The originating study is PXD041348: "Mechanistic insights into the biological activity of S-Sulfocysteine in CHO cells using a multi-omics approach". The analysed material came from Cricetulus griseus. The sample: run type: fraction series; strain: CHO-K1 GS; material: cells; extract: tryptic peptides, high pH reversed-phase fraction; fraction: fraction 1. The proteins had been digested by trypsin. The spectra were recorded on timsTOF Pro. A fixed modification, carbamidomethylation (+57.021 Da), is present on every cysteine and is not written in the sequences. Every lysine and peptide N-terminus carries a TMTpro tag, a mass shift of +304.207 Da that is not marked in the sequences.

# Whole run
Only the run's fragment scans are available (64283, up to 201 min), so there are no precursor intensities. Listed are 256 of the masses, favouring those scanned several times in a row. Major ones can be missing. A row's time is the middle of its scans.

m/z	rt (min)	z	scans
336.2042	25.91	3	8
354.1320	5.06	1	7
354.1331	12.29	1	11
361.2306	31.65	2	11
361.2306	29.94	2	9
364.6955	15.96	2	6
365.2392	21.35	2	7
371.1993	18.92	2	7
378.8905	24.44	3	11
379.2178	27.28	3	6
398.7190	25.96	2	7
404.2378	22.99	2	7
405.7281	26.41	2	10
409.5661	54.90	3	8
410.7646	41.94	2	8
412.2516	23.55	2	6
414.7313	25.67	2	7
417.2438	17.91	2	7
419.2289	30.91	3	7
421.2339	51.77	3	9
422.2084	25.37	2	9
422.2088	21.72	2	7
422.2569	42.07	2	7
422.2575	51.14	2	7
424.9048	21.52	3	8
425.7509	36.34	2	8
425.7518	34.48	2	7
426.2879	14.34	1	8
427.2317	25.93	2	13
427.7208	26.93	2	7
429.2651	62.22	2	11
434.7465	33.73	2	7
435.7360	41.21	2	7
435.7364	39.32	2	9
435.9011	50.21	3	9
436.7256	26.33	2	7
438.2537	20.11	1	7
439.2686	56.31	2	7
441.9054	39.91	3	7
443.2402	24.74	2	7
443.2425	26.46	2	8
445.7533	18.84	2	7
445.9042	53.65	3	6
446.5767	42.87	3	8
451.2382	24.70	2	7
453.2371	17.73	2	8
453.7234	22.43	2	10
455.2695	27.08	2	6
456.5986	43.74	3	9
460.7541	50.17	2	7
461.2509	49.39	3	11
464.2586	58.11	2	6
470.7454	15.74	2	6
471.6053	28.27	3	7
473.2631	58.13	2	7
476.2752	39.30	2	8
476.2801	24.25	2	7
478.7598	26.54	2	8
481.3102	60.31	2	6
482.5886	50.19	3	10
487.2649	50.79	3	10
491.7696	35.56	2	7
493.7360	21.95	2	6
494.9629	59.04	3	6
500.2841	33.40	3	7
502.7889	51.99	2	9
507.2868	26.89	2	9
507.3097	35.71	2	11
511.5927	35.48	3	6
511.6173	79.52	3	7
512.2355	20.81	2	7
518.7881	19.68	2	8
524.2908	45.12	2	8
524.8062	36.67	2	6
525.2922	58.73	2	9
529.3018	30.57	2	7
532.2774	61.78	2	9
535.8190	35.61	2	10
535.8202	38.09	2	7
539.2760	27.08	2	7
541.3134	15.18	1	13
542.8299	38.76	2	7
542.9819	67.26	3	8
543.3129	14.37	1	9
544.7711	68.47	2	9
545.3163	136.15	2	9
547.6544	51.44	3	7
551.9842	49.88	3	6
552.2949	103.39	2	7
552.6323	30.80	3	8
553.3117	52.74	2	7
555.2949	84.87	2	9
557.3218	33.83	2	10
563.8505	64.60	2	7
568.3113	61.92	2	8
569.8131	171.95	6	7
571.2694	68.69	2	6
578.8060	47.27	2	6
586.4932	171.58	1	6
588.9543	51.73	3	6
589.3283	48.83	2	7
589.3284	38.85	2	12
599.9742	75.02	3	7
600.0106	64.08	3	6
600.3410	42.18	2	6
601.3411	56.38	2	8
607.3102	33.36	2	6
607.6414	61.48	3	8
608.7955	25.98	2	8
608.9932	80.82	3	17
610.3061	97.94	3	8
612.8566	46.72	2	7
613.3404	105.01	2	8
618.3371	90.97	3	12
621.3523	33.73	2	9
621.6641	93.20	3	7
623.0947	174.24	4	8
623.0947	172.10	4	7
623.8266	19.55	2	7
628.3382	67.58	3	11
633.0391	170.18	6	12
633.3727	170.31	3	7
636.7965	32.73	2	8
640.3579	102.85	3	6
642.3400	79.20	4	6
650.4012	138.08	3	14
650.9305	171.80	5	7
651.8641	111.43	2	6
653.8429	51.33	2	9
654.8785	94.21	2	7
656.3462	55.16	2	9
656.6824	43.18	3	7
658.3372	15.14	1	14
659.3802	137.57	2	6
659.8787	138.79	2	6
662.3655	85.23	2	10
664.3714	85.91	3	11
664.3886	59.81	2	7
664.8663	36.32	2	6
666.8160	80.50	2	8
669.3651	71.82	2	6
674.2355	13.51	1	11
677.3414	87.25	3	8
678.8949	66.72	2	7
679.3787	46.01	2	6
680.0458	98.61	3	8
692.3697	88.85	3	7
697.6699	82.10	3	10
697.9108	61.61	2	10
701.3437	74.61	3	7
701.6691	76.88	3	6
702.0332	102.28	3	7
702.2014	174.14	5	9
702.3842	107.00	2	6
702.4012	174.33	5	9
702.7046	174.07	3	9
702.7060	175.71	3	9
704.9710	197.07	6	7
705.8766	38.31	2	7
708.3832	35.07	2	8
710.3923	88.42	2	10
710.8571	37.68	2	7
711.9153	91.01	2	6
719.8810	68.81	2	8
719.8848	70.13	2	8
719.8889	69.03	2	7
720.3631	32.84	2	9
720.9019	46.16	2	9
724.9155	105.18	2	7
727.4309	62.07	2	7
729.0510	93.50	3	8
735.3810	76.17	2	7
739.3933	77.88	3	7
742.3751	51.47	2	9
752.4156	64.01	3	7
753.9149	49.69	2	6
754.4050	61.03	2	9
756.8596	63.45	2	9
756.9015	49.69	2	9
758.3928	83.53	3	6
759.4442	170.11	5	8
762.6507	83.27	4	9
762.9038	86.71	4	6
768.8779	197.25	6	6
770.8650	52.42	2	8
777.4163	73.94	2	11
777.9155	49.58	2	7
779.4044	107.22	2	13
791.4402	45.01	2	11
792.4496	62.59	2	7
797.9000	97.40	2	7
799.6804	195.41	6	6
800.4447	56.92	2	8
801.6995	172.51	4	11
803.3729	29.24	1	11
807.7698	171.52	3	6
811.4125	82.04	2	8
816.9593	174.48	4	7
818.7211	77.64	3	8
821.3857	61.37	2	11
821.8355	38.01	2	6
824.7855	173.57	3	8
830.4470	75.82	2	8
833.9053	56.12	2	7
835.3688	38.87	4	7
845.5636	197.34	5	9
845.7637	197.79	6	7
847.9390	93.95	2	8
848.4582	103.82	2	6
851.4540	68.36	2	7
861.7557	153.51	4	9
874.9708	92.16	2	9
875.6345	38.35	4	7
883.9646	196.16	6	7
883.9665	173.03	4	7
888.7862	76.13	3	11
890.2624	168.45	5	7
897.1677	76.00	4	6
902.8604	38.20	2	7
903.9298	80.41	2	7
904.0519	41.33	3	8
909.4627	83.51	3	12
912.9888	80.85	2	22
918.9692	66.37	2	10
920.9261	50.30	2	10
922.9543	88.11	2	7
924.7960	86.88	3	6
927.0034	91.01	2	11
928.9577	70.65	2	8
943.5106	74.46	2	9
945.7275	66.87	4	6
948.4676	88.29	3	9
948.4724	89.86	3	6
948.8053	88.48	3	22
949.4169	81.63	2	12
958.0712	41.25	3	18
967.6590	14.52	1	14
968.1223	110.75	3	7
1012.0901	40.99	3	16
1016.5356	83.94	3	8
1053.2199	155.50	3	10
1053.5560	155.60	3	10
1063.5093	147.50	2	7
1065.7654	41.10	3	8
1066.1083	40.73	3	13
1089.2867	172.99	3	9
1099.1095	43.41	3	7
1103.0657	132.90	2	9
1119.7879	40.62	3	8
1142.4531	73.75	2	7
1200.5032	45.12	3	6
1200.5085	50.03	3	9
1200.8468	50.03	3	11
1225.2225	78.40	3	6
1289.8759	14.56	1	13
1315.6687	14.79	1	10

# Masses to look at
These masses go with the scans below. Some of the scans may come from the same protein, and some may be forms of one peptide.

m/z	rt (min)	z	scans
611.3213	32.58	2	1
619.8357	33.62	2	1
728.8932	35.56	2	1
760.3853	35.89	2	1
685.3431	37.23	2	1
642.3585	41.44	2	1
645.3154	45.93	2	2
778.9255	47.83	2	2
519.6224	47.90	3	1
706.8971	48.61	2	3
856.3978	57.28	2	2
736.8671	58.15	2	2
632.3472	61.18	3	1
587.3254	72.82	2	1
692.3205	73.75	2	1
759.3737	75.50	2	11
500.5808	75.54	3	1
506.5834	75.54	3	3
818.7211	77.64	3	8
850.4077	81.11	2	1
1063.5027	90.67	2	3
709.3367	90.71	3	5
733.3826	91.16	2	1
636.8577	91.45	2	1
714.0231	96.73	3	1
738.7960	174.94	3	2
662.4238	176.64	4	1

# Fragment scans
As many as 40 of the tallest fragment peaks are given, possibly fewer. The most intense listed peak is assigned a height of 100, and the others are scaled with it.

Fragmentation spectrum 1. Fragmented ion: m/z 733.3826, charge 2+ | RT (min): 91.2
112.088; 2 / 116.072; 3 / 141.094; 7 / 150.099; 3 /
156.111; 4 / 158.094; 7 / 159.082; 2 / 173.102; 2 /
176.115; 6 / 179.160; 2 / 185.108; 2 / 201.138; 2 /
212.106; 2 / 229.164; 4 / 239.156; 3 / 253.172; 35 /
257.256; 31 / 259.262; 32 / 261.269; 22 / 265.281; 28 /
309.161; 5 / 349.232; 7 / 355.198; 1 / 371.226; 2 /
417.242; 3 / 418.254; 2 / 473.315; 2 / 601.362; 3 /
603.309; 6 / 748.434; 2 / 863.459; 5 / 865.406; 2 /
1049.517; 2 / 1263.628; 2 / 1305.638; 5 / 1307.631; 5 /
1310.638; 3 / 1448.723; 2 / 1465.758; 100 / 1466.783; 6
Sequence: PAQFDADELR, fair, 65%
Protein: Annexin (Anxa1, G3I5L3), if the peptide is right
What each peak is: 112.088 [immonium R-NH3], 158.094 [y1-NH3], 417.242 [y3], 601.362 [b3], 603.309 [y5], 748.434 [b4], 863.459 [b5], 865.406 [y7], 1049.517 [b7], 1465.758 [precursor]

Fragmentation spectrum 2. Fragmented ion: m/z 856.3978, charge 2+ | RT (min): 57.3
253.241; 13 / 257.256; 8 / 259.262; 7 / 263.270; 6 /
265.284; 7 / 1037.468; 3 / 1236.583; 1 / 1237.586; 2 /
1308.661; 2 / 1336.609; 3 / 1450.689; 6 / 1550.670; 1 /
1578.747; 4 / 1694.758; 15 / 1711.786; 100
Sequence: GDRCEDLSVNQD, good, 90%
Protein: Annexin (Anxa1, G3I5L3)
What each peak is: 1037.468 [b6], 1237.586 [b8], 1450.689 [b10], 1578.747 [b11], 1711.786 [precursor]

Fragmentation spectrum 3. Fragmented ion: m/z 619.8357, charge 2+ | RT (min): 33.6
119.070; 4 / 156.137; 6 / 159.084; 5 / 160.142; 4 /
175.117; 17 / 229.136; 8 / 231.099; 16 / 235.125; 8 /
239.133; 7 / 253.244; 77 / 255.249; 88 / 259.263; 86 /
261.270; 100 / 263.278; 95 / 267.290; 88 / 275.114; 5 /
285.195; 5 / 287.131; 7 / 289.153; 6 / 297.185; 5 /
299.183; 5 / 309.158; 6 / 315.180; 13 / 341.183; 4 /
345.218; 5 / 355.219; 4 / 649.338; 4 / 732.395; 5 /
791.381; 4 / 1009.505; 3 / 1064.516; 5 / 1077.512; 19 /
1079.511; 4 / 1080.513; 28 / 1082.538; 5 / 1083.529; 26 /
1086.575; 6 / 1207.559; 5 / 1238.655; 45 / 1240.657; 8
Sequence: ENTAVSTGR, speculative, 25%
Protein: EH domain binding protein 1 (A0A8C2N4I8), if the peptide is right
What each peak is: 175.117 [y1], 315.180 [y3-H2O], 649.338 [b3]

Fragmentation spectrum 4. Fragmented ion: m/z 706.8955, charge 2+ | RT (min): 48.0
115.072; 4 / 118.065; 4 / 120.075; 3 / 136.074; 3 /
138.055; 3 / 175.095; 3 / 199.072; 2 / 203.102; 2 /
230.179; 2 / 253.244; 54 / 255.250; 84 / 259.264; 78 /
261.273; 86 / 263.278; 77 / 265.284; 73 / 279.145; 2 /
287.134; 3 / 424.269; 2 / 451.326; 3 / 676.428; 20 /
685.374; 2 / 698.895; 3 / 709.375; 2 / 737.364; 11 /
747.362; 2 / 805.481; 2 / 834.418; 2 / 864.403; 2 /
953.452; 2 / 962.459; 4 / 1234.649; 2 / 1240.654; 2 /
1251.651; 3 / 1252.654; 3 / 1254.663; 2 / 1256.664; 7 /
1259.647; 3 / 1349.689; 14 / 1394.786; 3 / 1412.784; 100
Sequence: SDTEPQK, good, 90%
Protein: EH domain binding protein 1 (A0A8C2N4I8)
What each peak is: 451.326 [y1], 676.428 [y3], 737.364 [b4], 805.481 [y4], 834.418 [b5], 962.459 [b6], 1412.784 [precursor]

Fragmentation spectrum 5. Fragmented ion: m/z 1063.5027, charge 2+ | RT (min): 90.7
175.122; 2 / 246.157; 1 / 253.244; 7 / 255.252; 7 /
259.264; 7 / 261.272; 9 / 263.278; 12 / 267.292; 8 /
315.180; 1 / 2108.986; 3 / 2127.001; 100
Sequence: CEDLSVNQDLADTDAR, tentative, 60%
Protein: Annexin (Anxa1, G3I5L3), if the peptide is right
What each peak is: 175.122 [y1], 246.157 [y2]

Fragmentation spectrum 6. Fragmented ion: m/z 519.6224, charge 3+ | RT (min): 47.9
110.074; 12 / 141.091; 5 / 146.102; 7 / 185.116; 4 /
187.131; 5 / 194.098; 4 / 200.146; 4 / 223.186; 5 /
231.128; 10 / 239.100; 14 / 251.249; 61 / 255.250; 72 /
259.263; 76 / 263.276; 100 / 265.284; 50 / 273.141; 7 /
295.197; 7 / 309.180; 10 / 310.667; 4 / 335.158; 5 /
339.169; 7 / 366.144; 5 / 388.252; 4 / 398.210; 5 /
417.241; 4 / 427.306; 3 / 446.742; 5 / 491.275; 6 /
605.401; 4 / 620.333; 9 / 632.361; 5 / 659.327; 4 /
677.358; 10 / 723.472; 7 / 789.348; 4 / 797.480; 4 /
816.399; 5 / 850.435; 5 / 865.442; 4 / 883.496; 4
Sequence: GEEGEAGATK, tentative, 60%
Protein: Inositol 1,4,5-trisphosphate receptor (A0A8C2LFY5), if the peptide is right
What each peak is: 491.275 [b2], 605.401 [y3-H2O], 620.333 [b3], 659.327 [b4-H2O]

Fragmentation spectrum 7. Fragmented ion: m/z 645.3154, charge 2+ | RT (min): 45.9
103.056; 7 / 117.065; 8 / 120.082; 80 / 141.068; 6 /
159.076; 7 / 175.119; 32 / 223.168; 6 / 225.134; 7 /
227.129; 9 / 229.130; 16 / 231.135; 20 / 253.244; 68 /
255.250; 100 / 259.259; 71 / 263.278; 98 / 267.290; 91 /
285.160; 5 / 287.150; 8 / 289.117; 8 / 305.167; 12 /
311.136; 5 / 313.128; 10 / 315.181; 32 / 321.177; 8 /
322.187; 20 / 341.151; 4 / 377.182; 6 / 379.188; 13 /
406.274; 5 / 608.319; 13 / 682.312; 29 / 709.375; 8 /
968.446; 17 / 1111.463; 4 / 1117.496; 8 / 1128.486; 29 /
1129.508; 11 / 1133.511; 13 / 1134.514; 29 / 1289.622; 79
Sequence: TSDTSGDFR, fair, 65%
Protein: Annexin (Anxa1, G3I5L3), if the peptide is right
What each peak is: 120.082 [immonium F], 175.119 [y1], 322.187 [y2], 608.319 [b3], 682.312 [y6], 709.375 [b4], 968.446 [b7], 1289.622 [precursor]

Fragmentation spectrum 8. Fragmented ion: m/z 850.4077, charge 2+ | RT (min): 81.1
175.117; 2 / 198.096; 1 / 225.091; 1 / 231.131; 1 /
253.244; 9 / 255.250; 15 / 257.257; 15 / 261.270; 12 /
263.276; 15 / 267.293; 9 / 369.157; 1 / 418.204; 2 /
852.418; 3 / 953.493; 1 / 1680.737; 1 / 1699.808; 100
Sequence: TSSMLEVDDEGGR, good, 90%
Protein: Inositol 1,4,5-trisphosphate receptor (A0A8C2LFY5)
What each peak is: 175.117 [y1], 418.204 [y4], 953.493 [b6], 1699.808 [precursor]

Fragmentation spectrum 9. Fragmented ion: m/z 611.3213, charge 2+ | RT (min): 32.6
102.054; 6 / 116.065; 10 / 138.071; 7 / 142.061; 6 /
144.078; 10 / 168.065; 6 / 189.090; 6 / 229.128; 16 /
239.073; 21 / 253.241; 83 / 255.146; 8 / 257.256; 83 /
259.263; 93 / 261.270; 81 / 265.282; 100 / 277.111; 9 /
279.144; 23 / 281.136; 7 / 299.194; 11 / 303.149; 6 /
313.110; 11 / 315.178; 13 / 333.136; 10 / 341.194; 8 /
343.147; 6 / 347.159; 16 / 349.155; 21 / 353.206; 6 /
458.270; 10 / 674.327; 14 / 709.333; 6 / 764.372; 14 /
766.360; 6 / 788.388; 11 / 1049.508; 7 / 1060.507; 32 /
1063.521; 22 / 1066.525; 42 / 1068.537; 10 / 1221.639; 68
Sequence: ENSEVSPR, good, 90%
Protein: Inositol 1,4,5-trisphosphate receptor (A0A8C2LFY5)
What each peak is: 102.054 [immonium E], 255.146 [y2-NH3], 341.194 [y3-H2O], 458.270 [y4], 764.372 [b4], 788.388 [y7], 1221.639 [precursor]

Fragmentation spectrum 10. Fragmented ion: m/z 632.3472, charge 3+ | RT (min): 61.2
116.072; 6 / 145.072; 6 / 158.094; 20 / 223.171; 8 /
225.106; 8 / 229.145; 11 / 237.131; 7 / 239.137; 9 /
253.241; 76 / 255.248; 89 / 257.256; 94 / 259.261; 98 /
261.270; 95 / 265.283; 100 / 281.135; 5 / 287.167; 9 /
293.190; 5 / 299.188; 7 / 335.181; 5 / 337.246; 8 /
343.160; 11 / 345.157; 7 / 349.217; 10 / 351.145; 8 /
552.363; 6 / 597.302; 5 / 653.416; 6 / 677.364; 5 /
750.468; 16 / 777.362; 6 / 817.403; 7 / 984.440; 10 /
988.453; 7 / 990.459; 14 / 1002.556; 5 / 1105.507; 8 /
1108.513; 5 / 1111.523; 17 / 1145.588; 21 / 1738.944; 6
Sequence: EDREPVDPTTK, good, 90%
Protein: Inositol 1,4,5-trisphosphate receptor (A0A8C2LFY5)
What each peak is: 552.363 [y2], 653.416 [y3], 750.468 [y4], 817.403 [b4-NH3], 1145.588 [b7]

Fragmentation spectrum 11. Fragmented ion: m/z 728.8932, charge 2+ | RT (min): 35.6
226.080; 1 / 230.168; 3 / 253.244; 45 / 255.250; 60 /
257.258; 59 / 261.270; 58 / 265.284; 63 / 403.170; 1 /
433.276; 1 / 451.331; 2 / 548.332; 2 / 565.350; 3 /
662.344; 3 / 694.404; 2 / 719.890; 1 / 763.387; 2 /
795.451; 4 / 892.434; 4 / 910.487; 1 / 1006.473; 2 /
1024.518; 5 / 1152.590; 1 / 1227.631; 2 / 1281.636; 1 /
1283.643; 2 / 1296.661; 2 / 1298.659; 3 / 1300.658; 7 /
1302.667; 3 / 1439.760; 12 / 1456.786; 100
Sequence: QNDTENK, good, 90%
Protein: Inositol 1,4,5-trisphosphate receptor (A0A8C2LFY5)
What each peak is: 433.276 [b1], 548.332 [y2-NH3], 662.344 [b3], 694.404 [y3], 719.890 [precursor-H2O^2], 763.387 [b4], 795.451 [y4], 892.434 [b5], 910.487 [y5], 1006.473 [b6], 1024.518 [y6], 1456.786 [precursor]

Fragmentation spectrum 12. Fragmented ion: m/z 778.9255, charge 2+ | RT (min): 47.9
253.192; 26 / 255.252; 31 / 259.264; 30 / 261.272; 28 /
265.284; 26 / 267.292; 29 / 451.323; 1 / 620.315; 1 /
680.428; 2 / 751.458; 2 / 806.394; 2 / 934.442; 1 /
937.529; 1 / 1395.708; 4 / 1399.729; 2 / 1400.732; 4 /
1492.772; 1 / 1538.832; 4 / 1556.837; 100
Sequence: GEEGEAGATK, good, 90%
Protein: Inositol 1,4,5-trisphosphate receptor (A0A8C2LFY5)
What each peak is: 451.323 [y1], 620.315 [b3], 680.428 [y4], 751.458 [y5], 806.394 [b5], 934.442 [b7], 937.529 [y7], 1556.837 [precursor]

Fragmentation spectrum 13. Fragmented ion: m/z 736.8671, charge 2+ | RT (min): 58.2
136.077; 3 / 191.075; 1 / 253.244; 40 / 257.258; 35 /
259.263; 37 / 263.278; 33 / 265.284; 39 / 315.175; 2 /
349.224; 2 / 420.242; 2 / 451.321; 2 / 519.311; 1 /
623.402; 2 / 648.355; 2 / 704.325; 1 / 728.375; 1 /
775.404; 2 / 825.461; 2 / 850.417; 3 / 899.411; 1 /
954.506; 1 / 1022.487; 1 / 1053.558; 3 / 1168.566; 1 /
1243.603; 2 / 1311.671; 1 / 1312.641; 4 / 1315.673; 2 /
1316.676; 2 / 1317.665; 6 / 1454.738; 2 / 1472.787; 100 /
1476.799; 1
Sequence: DYDSNLNATR, good, 90%
Protein: Inositol 1,4,5-trisphosphate receptor (A0A8C2LFY5)
What each peak is: 136.077 [immonium Y], 420.242 [b1], 775.404 [y7], 899.411 [b5]
Looks chimeric with: DVESDTAK, 2+, precursor 736.91. Ions: 451.321 [y1], 519.311 [b2], 623.402 [y3], 648.355 [b3], 825.461 [y5], 850.417 [b5], 954.506 [y6]

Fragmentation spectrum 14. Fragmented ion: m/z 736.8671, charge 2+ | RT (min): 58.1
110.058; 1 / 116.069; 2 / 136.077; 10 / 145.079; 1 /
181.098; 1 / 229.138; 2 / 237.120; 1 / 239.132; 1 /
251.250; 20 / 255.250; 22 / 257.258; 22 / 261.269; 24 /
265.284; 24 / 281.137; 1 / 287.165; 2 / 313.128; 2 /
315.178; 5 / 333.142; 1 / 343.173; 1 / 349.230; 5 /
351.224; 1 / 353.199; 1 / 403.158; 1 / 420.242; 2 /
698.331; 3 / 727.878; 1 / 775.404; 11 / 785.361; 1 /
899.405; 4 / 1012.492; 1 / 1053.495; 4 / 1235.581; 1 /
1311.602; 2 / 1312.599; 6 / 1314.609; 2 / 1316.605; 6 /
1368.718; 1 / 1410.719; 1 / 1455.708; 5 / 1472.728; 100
The same precursor as scan 13 and at about the same time. Recurring here: scan 13's b1, b5 and y7.
Sequence: DYDSNLNATR, good, 90%
Protein: Inositol 1,4,5-trisphosphate receptor (A0A8C2LFY5)
What each peak is: 136.077 [immonium Y], 420.242 [b1], 698.331 [b3], 775.404 [y7], 785.361 [b4], 899.405 [b5], 1012.492 [b6], 1053.495 [y9], 1472.728 [precursor]

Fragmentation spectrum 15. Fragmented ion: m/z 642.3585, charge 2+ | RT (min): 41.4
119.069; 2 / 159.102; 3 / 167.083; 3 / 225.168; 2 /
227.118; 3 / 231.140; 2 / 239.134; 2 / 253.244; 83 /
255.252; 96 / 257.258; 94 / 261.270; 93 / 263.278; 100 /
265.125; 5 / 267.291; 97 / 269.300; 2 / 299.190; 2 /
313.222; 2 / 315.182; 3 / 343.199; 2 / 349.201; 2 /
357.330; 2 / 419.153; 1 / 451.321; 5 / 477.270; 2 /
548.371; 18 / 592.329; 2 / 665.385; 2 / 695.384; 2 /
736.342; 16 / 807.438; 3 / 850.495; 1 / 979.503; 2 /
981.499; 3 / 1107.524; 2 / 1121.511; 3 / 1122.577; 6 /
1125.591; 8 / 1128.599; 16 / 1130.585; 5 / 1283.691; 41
Sequence: GDGSDPK, good, 90%
Protein: Inositol 1,4,5-trisphosphate receptor (A0A8C2LFY5)
What each peak is: 451.321 [y1], 477.270 [b2], 548.371 [y2], 736.342 [b5], 807.438 [y5]

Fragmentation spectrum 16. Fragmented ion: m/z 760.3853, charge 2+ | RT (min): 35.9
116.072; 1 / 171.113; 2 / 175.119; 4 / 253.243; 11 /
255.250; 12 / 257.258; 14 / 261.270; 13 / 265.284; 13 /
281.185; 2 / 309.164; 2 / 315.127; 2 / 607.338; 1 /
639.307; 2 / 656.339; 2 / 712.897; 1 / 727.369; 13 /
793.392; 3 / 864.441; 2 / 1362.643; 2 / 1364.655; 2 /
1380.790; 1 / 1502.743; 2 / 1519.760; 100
Sequence: SQSADAPGPTER, good, 90%
Protein: Homer protein homolog 3 (Homer3, A0A061IMZ0)
What each peak is: 175.119 [y1], 607.338 [b3], 639.307 [y6-NH3], 656.339 [y6], 727.369 [y7], 793.392 [b5], 864.441 [b6], 1519.760 [precursor]

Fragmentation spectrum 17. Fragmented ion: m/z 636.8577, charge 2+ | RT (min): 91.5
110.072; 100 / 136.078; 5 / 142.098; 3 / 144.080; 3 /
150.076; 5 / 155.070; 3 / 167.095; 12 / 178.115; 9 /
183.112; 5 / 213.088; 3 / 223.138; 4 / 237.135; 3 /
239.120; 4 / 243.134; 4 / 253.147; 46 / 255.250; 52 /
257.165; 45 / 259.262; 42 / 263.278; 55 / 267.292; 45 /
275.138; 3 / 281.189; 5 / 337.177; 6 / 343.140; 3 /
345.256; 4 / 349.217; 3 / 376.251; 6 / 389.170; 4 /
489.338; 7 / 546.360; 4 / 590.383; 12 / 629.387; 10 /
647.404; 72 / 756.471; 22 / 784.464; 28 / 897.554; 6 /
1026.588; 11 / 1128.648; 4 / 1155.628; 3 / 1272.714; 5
Sequence: ALTGHLEEV, firm, 99%
Protein: Annexin (Anxa1, G3I5L3)
What each peak is: 110.072 [immonium H], 376.251 [b1], 489.338 [b2], 590.383 [b3], 647.404 [b4], 756.471 [a5], 784.464 [b5], 897.554 [b6], 1026.588 [b7], 1155.628 [b8], 1272.714 [precursor]

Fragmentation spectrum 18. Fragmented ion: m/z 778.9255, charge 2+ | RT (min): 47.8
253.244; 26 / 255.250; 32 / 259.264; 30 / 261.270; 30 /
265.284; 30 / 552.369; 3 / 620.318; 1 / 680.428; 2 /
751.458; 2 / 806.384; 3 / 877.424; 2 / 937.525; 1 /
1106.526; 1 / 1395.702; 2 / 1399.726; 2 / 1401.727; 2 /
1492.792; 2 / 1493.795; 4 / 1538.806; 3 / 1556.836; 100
Same precursor as scan 12 and at about the same time. Recurring here: that scan's b3, b5, y4, y5 and y7.
Sequence: GEEGEAGATK, good, 90%
Protein: Inositol 1,4,5-trisphosphate receptor (A0A8C2LFY5)
What each peak is: 552.369 [y2], 620.318 [b3], 680.428 [y4], 751.458 [y5], 806.384 [b5], 877.424 [b6], 937.525 [y7], 1106.526 [b9], 1556.836 [precursor]

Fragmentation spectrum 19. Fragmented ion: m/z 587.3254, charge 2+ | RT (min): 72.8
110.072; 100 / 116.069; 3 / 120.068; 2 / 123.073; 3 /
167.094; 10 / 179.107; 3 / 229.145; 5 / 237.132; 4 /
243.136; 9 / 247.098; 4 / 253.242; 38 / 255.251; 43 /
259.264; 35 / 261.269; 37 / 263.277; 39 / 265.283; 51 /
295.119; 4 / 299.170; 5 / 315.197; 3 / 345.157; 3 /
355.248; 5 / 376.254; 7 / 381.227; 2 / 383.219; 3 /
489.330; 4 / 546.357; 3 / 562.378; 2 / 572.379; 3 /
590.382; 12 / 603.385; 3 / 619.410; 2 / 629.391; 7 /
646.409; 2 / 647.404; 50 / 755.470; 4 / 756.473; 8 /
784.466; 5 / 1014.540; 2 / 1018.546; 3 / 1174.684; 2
Compared with scan 17, the neutral mass is about 99.06 Da lighter. Recurring here: scan 17's b1, b2, b3, b4 and b5.
Sequence: ALTGHLEE, good, 90%
Protein: Annexin (Anxa1, G3I5L3)
What each peak is: 110.072 [immonium H], 376.254 [b1], 489.330 [b2], 562.378 [a3], 572.379 [b3-H2O], 590.382 [b3], 619.410 [a4], 629.391 [b4-H2O], 647.404 [b4], 756.473 [a5], 784.466 [b5]

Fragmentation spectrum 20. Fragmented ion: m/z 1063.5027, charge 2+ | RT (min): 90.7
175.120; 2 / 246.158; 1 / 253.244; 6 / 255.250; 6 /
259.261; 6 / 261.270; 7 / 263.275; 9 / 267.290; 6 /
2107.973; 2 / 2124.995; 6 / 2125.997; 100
Sequence: CEDLSVNQDLADTDAR, tentative, 60%
Protein: Annexin (Anxa1, G3I5L3), if the peptide is right
What each peak is: 175.120 [y1], 246.158 [y2], 2125.997 [precursor]

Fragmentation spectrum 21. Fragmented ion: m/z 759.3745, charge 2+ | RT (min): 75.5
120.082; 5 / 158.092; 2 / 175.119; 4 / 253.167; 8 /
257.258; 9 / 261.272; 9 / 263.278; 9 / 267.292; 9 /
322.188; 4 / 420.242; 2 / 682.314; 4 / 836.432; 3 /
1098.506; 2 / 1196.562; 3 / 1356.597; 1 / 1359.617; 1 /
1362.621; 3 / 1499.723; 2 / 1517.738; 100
Sequence: DITSDTSGDFR, good, 90%
Protein: Annexin (Anxa1, G3I5L3)
What each peak is: 120.082 [immonium F], 158.092 [y1-NH3], 175.119 [y1], 322.188 [y2], 420.242 [b1], 682.314 [y6], 836.432 [b5], 1098.506 [y10], 1196.562 [b9], 1517.738 [precursor]

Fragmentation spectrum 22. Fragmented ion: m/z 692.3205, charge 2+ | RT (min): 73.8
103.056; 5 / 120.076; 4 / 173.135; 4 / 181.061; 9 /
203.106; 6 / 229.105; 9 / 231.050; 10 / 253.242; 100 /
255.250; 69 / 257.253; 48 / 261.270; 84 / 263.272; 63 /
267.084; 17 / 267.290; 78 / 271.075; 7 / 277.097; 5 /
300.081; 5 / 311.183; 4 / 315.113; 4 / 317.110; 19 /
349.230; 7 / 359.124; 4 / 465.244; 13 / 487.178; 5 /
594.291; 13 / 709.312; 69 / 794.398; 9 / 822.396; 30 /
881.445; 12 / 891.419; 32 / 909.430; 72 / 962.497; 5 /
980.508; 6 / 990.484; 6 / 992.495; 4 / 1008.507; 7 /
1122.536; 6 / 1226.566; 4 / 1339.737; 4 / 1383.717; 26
Compared with scan 2, the neutral mass is about 328.15 Da lighter. Moved by the same mass: scan 2's b6 to 709.312 (b3 here), b8 to 909.430 (b5 here), b10 to 1122.536 (b7 here).
Sequence: CEDLSVNQD, firm, 99%
Protein: Annexin (Anxa1, G3I5L3)
What each peak is: 465.244 [b1], 594.291 [b2], 709.312 [b3], 794.398 [a4], 822.396 [b4], 891.419 [b5-H2O], 909.430 [b5], 980.508 [a6], 990.484 [b6-H2O], 1008.507 [b6], 1122.536 [b7]

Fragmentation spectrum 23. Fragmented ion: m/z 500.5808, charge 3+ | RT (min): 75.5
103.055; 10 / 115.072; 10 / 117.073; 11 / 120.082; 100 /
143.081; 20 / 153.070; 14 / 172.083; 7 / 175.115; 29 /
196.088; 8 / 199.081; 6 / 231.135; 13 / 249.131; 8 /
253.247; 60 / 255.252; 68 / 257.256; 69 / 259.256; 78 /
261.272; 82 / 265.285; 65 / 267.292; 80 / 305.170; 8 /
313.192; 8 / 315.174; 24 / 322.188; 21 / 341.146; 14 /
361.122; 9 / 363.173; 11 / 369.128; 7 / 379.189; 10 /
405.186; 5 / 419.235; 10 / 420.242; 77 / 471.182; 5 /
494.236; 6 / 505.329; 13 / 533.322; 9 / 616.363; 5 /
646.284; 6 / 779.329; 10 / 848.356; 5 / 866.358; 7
Sequence: DITSDT[Dehydrated]SGDFR, tentative, 40%; or DITSDTS[Dehydrated]GDFR, speculative, 25%; or DITSD[Dehydrated]TSGDFR, speculative, 10%; or DITS[Dehydrated]DTSGDFR, speculative, 10%
Too few site-determining ions to place the modification firmly.
Protein: Annexin (Anxa1, G3I5L3)
What each peak is (best match): 120.082 [immonium F], 322.188 [y2], 420.242 [b1], 494.236 [y4], 505.329 [a2], 533.322 [b2], 616.363 [b3-H2O], 646.284 [y6-H2O], 779.329 [y7], 848.356 [y8-H2O], 866.358 [y8]

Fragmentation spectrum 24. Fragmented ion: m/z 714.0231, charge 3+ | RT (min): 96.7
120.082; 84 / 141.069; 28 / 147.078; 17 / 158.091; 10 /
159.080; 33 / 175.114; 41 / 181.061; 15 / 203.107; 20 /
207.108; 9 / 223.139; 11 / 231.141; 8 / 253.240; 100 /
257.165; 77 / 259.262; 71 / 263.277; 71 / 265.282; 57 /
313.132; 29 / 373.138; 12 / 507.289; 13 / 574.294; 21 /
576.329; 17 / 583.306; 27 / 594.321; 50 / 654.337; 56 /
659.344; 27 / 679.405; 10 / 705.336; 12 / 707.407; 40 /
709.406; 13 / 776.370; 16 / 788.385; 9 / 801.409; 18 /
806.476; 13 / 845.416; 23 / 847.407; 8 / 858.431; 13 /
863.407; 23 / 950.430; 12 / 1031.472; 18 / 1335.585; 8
Sequence: AMSLVSSEGEGEQNEIR, firm, 99%
Protein: Inositol 1,4,5-trisphosphate receptor (A0A8C2LFY5)
What each peak is: 158.091 [y1-NH3], 507.289 [b2], 594.321 [b3], 659.344 [y5], 707.407 [b4], 788.385 [y6], 806.476 [b5], 845.416 [y7], 1031.472 [y9]
Looks chimeric with: YDAFGEDSSSAMGVENR, 3+, precursor 713.66. Ions: 574.294 [y5], 583.306 [b2], 654.337 [b3], 705.336 [y6], 776.370 [y7], 801.409 [b4], 858.431 [b5], 950.430 [y9]

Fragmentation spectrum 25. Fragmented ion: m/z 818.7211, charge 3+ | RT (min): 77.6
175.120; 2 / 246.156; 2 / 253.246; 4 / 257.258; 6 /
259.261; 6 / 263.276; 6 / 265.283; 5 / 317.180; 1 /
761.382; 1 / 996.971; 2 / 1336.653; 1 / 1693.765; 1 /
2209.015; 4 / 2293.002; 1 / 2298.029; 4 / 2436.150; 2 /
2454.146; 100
Sequence: GDRCEDLSVNQDLADTDAR, good, 90%
Protein: Annexin (Anxa1, G3I5L3)
What each peak is: 175.120 [y1], 246.156 [y2], 761.382 [y7], 996.971 [b15^2], 1336.653 [b9], 1693.765 [b12], 2209.015 [b17], 2454.146 [precursor]

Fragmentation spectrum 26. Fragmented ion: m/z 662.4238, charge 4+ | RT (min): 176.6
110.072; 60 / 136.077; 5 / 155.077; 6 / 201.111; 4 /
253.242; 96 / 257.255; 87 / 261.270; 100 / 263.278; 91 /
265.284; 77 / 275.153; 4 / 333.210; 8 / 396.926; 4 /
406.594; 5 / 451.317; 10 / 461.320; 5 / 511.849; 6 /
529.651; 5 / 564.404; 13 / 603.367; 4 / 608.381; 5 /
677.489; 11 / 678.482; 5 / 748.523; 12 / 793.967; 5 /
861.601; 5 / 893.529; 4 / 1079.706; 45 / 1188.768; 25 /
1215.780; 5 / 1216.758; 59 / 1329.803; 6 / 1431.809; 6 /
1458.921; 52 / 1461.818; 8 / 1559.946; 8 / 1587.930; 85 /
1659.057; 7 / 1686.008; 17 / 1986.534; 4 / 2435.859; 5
Sequence: KALTGHLEEVVLALLK, firm, 99%
Protein: Annexin (Anxa1, G3I5L3)
What each peak is: 110.072 [immonium H], 451.317 [y1], 461.320 [b3^2], 511.849 [b4^2], 564.404 [y2], 677.489 [y3], 748.523 [y4], 861.601 [y5], 893.529 [b11^2], 1079.706 [b5], 1188.768 [y8], 1216.758 [b6], 1587.930 [b9]

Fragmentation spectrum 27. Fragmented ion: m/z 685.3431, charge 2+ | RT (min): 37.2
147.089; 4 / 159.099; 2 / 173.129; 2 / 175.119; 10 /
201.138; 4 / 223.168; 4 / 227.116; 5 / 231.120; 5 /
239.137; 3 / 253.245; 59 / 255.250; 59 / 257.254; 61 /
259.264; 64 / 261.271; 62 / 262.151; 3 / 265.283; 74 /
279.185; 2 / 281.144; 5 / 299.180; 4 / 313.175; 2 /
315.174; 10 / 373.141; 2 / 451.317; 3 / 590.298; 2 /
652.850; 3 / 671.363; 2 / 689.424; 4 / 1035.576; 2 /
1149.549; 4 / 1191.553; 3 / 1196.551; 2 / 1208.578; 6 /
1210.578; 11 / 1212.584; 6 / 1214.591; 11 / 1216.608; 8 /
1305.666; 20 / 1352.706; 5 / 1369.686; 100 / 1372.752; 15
Sequence: unidentified

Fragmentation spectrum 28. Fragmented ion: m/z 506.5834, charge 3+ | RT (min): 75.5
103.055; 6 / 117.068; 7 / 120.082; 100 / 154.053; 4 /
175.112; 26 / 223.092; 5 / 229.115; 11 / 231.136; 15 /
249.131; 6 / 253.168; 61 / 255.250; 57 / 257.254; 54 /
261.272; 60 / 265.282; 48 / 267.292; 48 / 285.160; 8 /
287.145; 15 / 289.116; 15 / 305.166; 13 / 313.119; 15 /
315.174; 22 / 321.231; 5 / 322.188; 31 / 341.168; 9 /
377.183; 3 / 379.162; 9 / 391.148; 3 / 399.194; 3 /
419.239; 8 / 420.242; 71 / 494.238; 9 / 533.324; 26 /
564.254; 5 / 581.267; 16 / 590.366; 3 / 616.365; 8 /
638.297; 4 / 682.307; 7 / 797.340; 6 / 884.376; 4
The same neutral mass as scan 21, in a different charge state and at about the same time. Recurring here: that scan's b1, y2 and y6.
Sequence: DITSDTSGDFR, firm, 99%
Protein: Annexin (Anxa1, G3I5L3)
What each peak is: 120.082 [immonium F], 305.166 [y2-NH3], 322.188 [y2], 391.148 [internal-SDTS], 420.242 [b1], 494.238 [y4], 533.324 [b2], 581.267 [y5], 616.365 [b3-H2O], 682.307 [y6], 797.340 [y7], 884.376 [y8]

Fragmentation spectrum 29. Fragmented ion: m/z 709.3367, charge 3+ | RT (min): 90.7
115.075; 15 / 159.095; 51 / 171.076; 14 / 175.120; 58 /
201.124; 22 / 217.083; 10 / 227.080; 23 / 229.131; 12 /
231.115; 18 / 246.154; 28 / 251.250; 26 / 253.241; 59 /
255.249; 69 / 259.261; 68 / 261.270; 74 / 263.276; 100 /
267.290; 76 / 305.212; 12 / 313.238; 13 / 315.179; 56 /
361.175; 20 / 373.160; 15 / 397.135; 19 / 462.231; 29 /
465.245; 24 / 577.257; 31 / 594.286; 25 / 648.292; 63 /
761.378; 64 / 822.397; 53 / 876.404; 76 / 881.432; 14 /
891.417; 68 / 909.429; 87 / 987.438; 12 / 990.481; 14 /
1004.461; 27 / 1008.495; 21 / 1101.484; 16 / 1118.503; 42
Against scan 25, this peptide measures about 328.15 Da lighter. The peaks in common include scan 25's y1, y2 and y7. Moved by the same mass: scan 25's b9 to 1008.495 (b6 here).
Sequence: CEDLSVNQDLADTDAR, firm, 99%
Protein: Annexin (Anxa1, G3I5L3)
What each peak is: 175.120 [y1], 201.124 [internal-LS], 217.083 [internal-DT], 229.131 [y2-NH3], 246.154 [y2], 305.212 [cleaved tag], 462.231 [y4], 465.245 [b1], 577.257 [y5], 594.286 [b2], 648.292 [y6], 761.378 [y7], 822.397 [b4], 876.404 [y8], 881.432 [a5], 891.417 [b5-H2O], 909.429 [b5], 987.438 [y9-NH3], 990.481 [b6-H2O], 1004.461 [y9], 1008.495 [b6], 1101.484 [y10-NH3], 1118.503 [y10]

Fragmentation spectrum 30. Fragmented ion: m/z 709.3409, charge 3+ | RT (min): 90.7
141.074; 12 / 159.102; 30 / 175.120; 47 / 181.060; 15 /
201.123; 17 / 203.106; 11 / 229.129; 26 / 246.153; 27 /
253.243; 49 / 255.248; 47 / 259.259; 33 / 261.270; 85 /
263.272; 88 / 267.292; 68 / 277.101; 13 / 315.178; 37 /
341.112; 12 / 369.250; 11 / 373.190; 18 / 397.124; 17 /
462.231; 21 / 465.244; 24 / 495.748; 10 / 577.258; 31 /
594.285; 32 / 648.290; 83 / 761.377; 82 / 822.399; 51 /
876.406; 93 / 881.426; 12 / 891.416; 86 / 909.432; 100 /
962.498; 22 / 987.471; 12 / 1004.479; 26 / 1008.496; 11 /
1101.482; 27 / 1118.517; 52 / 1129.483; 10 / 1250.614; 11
Same precursor as scan 29 and at about the same time. The peaks in common include that scan's y2, y4, y5, y6, y7, y8, y9 and y10.
Sequence: CEDLSVNQDLADTDAR, firm, 99%
Protein: Annexin (Anxa1, G3I5L3)
What each peak is: 175.120 [y1], 201.123 [internal-LS], 229.129 [y2-NH3], 246.153 [y2], 462.231 [y4], 465.244 [b1], 577.258 [y5], 594.285 [b2], 648.290 [y6], 761.377 [y7], 822.399 [b4], 876.406 [y8], 891.416 [b5-H2O], 909.432 [b5], 1004.479 [y9], 1008.496 [b6], 1101.482 [y10-NH3], 1118.517 [y10], 1250.614 [b8]

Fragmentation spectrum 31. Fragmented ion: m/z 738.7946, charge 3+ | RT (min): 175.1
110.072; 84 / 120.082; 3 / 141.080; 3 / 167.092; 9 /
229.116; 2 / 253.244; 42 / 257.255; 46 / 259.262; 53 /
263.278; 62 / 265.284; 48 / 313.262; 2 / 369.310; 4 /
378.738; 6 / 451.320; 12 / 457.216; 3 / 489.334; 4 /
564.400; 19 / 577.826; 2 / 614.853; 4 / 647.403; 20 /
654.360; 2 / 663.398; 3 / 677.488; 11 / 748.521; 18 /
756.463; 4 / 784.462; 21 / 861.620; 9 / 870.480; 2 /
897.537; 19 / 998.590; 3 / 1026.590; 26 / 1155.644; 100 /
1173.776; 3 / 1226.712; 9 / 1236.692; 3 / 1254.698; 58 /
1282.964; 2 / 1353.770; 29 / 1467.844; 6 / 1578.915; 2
Relative to scan 26, this peptide measures about 432.30 Da lighter. Shared peaks include that scan's y1, y2, y3, y4 and y5. Moved by the same mass: that scan's b5 to 647.403 (b4 here), b6 to 784.462 (b5 here), b9 to 1155.644 (b8 here).
Sequence: ALTGHLEEVVLALLK, firm, 99%
Protein: Annexin (Anxa1, G3I5L3)
What each peak is: 110.072 [immonium H], 229.116 [internal-EV], 451.320 [y1], 489.334 [b2], 564.400 [y2], 647.403 [b4], 677.488 [y3], 748.521 [y4], 756.463 [a5], 784.462 [b5], 861.620 [y5], 897.537 [b6], 998.590 [a7], 1026.590 [b7], 1155.644 [b8], 1226.712 [a9], 1236.692 [b9-H2O], 1254.698 [b9], 1353.770 [b10]

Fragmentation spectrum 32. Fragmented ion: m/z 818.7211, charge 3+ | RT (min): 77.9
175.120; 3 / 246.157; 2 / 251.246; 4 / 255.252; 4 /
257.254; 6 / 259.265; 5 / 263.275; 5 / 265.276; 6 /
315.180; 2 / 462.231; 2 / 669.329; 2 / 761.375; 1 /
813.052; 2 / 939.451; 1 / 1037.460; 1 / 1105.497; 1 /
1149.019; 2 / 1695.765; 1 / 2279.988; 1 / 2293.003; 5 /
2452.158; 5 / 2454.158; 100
Same precursor as scan 25 and at about the same time. Recurring here: that scan's y1, y2 and y7.
Sequence: GDRCEDLSVNQDLADTDAR, good, 90%
Protein: Annexin (Anxa1, G3I5L3)
What each peak is: 175.120 [y1], 246.157 [y2], 462.231 [y4], 761.375 [y7], 813.052 [precursor-NH3^3], 939.451 [b14^2], 1037.460 [b6], 2454.158 [precursor]

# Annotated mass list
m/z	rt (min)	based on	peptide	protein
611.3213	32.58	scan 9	ENSEVSPR	Inositol 1,4,5-trisphosphate receptor (A0A8C2LFY5)
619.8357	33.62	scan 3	ENTAVSTGR (only a guess)	EH domain binding protein 1 (A0A8C2N4I8), if the peptide is right
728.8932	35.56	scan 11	QNDTENK	Inositol 1,4,5-trisphosphate receptor (A0A8C2LFY5)
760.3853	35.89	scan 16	SQSADAPGPTER	Homer3
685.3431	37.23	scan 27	unknown	-
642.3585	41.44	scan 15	GDGSDPK	Inositol 1,4,5-trisphosphate receptor (A0A8C2LFY5)
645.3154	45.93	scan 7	TSDTSGDFR (uncertain)	Anxa1, if the peptide is right
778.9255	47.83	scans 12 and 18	GEEGEAGATK	Inositol 1,4,5-trisphosphate receptor (A0A8C2LFY5)
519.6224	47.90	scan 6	GEEGEAGATK (uncertain)	Inositol 1,4,5-trisphosphate receptor (A0A8C2LFY5), if the peptide is right
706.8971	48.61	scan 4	SDTEPQK	EH domain binding protein 1 (A0A8C2N4I8)
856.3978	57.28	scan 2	GDRCEDLSVNQD	Anxa1
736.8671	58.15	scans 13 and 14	DYDSNLNATR	Inositol 1,4,5-trisphosphate receptor (A0A8C2LFY5)
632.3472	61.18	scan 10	EDREPVDPTTK	Inositol 1,4,5-trisphosphate receptor (A0A8C2LFY5)
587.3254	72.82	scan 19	ALTGHLEE	Anxa1
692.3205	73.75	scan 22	CEDLSVNQD	Anxa1
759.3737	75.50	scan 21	DITSDTSGDFR	Anxa1
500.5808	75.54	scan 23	DITSDT[Dehydrated]SGDFR (site uncertain)	Anxa1
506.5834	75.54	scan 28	DITSDTSGDFR	Anxa1
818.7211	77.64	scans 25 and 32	GDRCEDLSVNQDLADTDAR	Anxa1
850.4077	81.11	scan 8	TSSMLEVDDEGGR	Inositol 1,4,5-trisphosphate receptor (A0A8C2LFY5)
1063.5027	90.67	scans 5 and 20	CEDLSVNQDLADTDAR (uncertain)	Anxa1, if the peptide is right
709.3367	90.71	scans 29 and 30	CEDLSVNQDLADTDAR	Anxa1
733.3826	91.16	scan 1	PAQFDADELR (uncertain)	Anxa1, if the peptide is right
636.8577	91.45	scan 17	ALTGHLEEV	Anxa1
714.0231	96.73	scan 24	AMSLVSSEGEGEQNEIR	Inositol 1,4,5-trisphosphate receptor (A0A8C2LFY5)
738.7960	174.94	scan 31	ALTGHLEEVVLALLK	Anxa1
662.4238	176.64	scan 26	KALTGHLEEVVLALLK	Anxa1

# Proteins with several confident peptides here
- Scans 2, 17, 19, 21, 22, 23, 25, 26, 28, 29, 30, 31 and 32: 9 peptides of Annexin (Anxa1, G3I5L3). These scans cover residues 98-113, 167-177 and 186-204 of its 346 residues. Scans 1, 5, 7 and 20 may belong here too.
- Scans 8, 9, 10, 11, 12, 13, 14, 15, 18 and 24: 8 peptides of Inositol 1,4,5-trisphosphate receptor (A0A8C2LFY5). These scans cover residues 103-109, 325-331, 816-825, 1043-1055, 1138-1147, 1819-1829, 2041-2048 and 2608-2624 of its 2672 residues. Scan 6 may belong here too.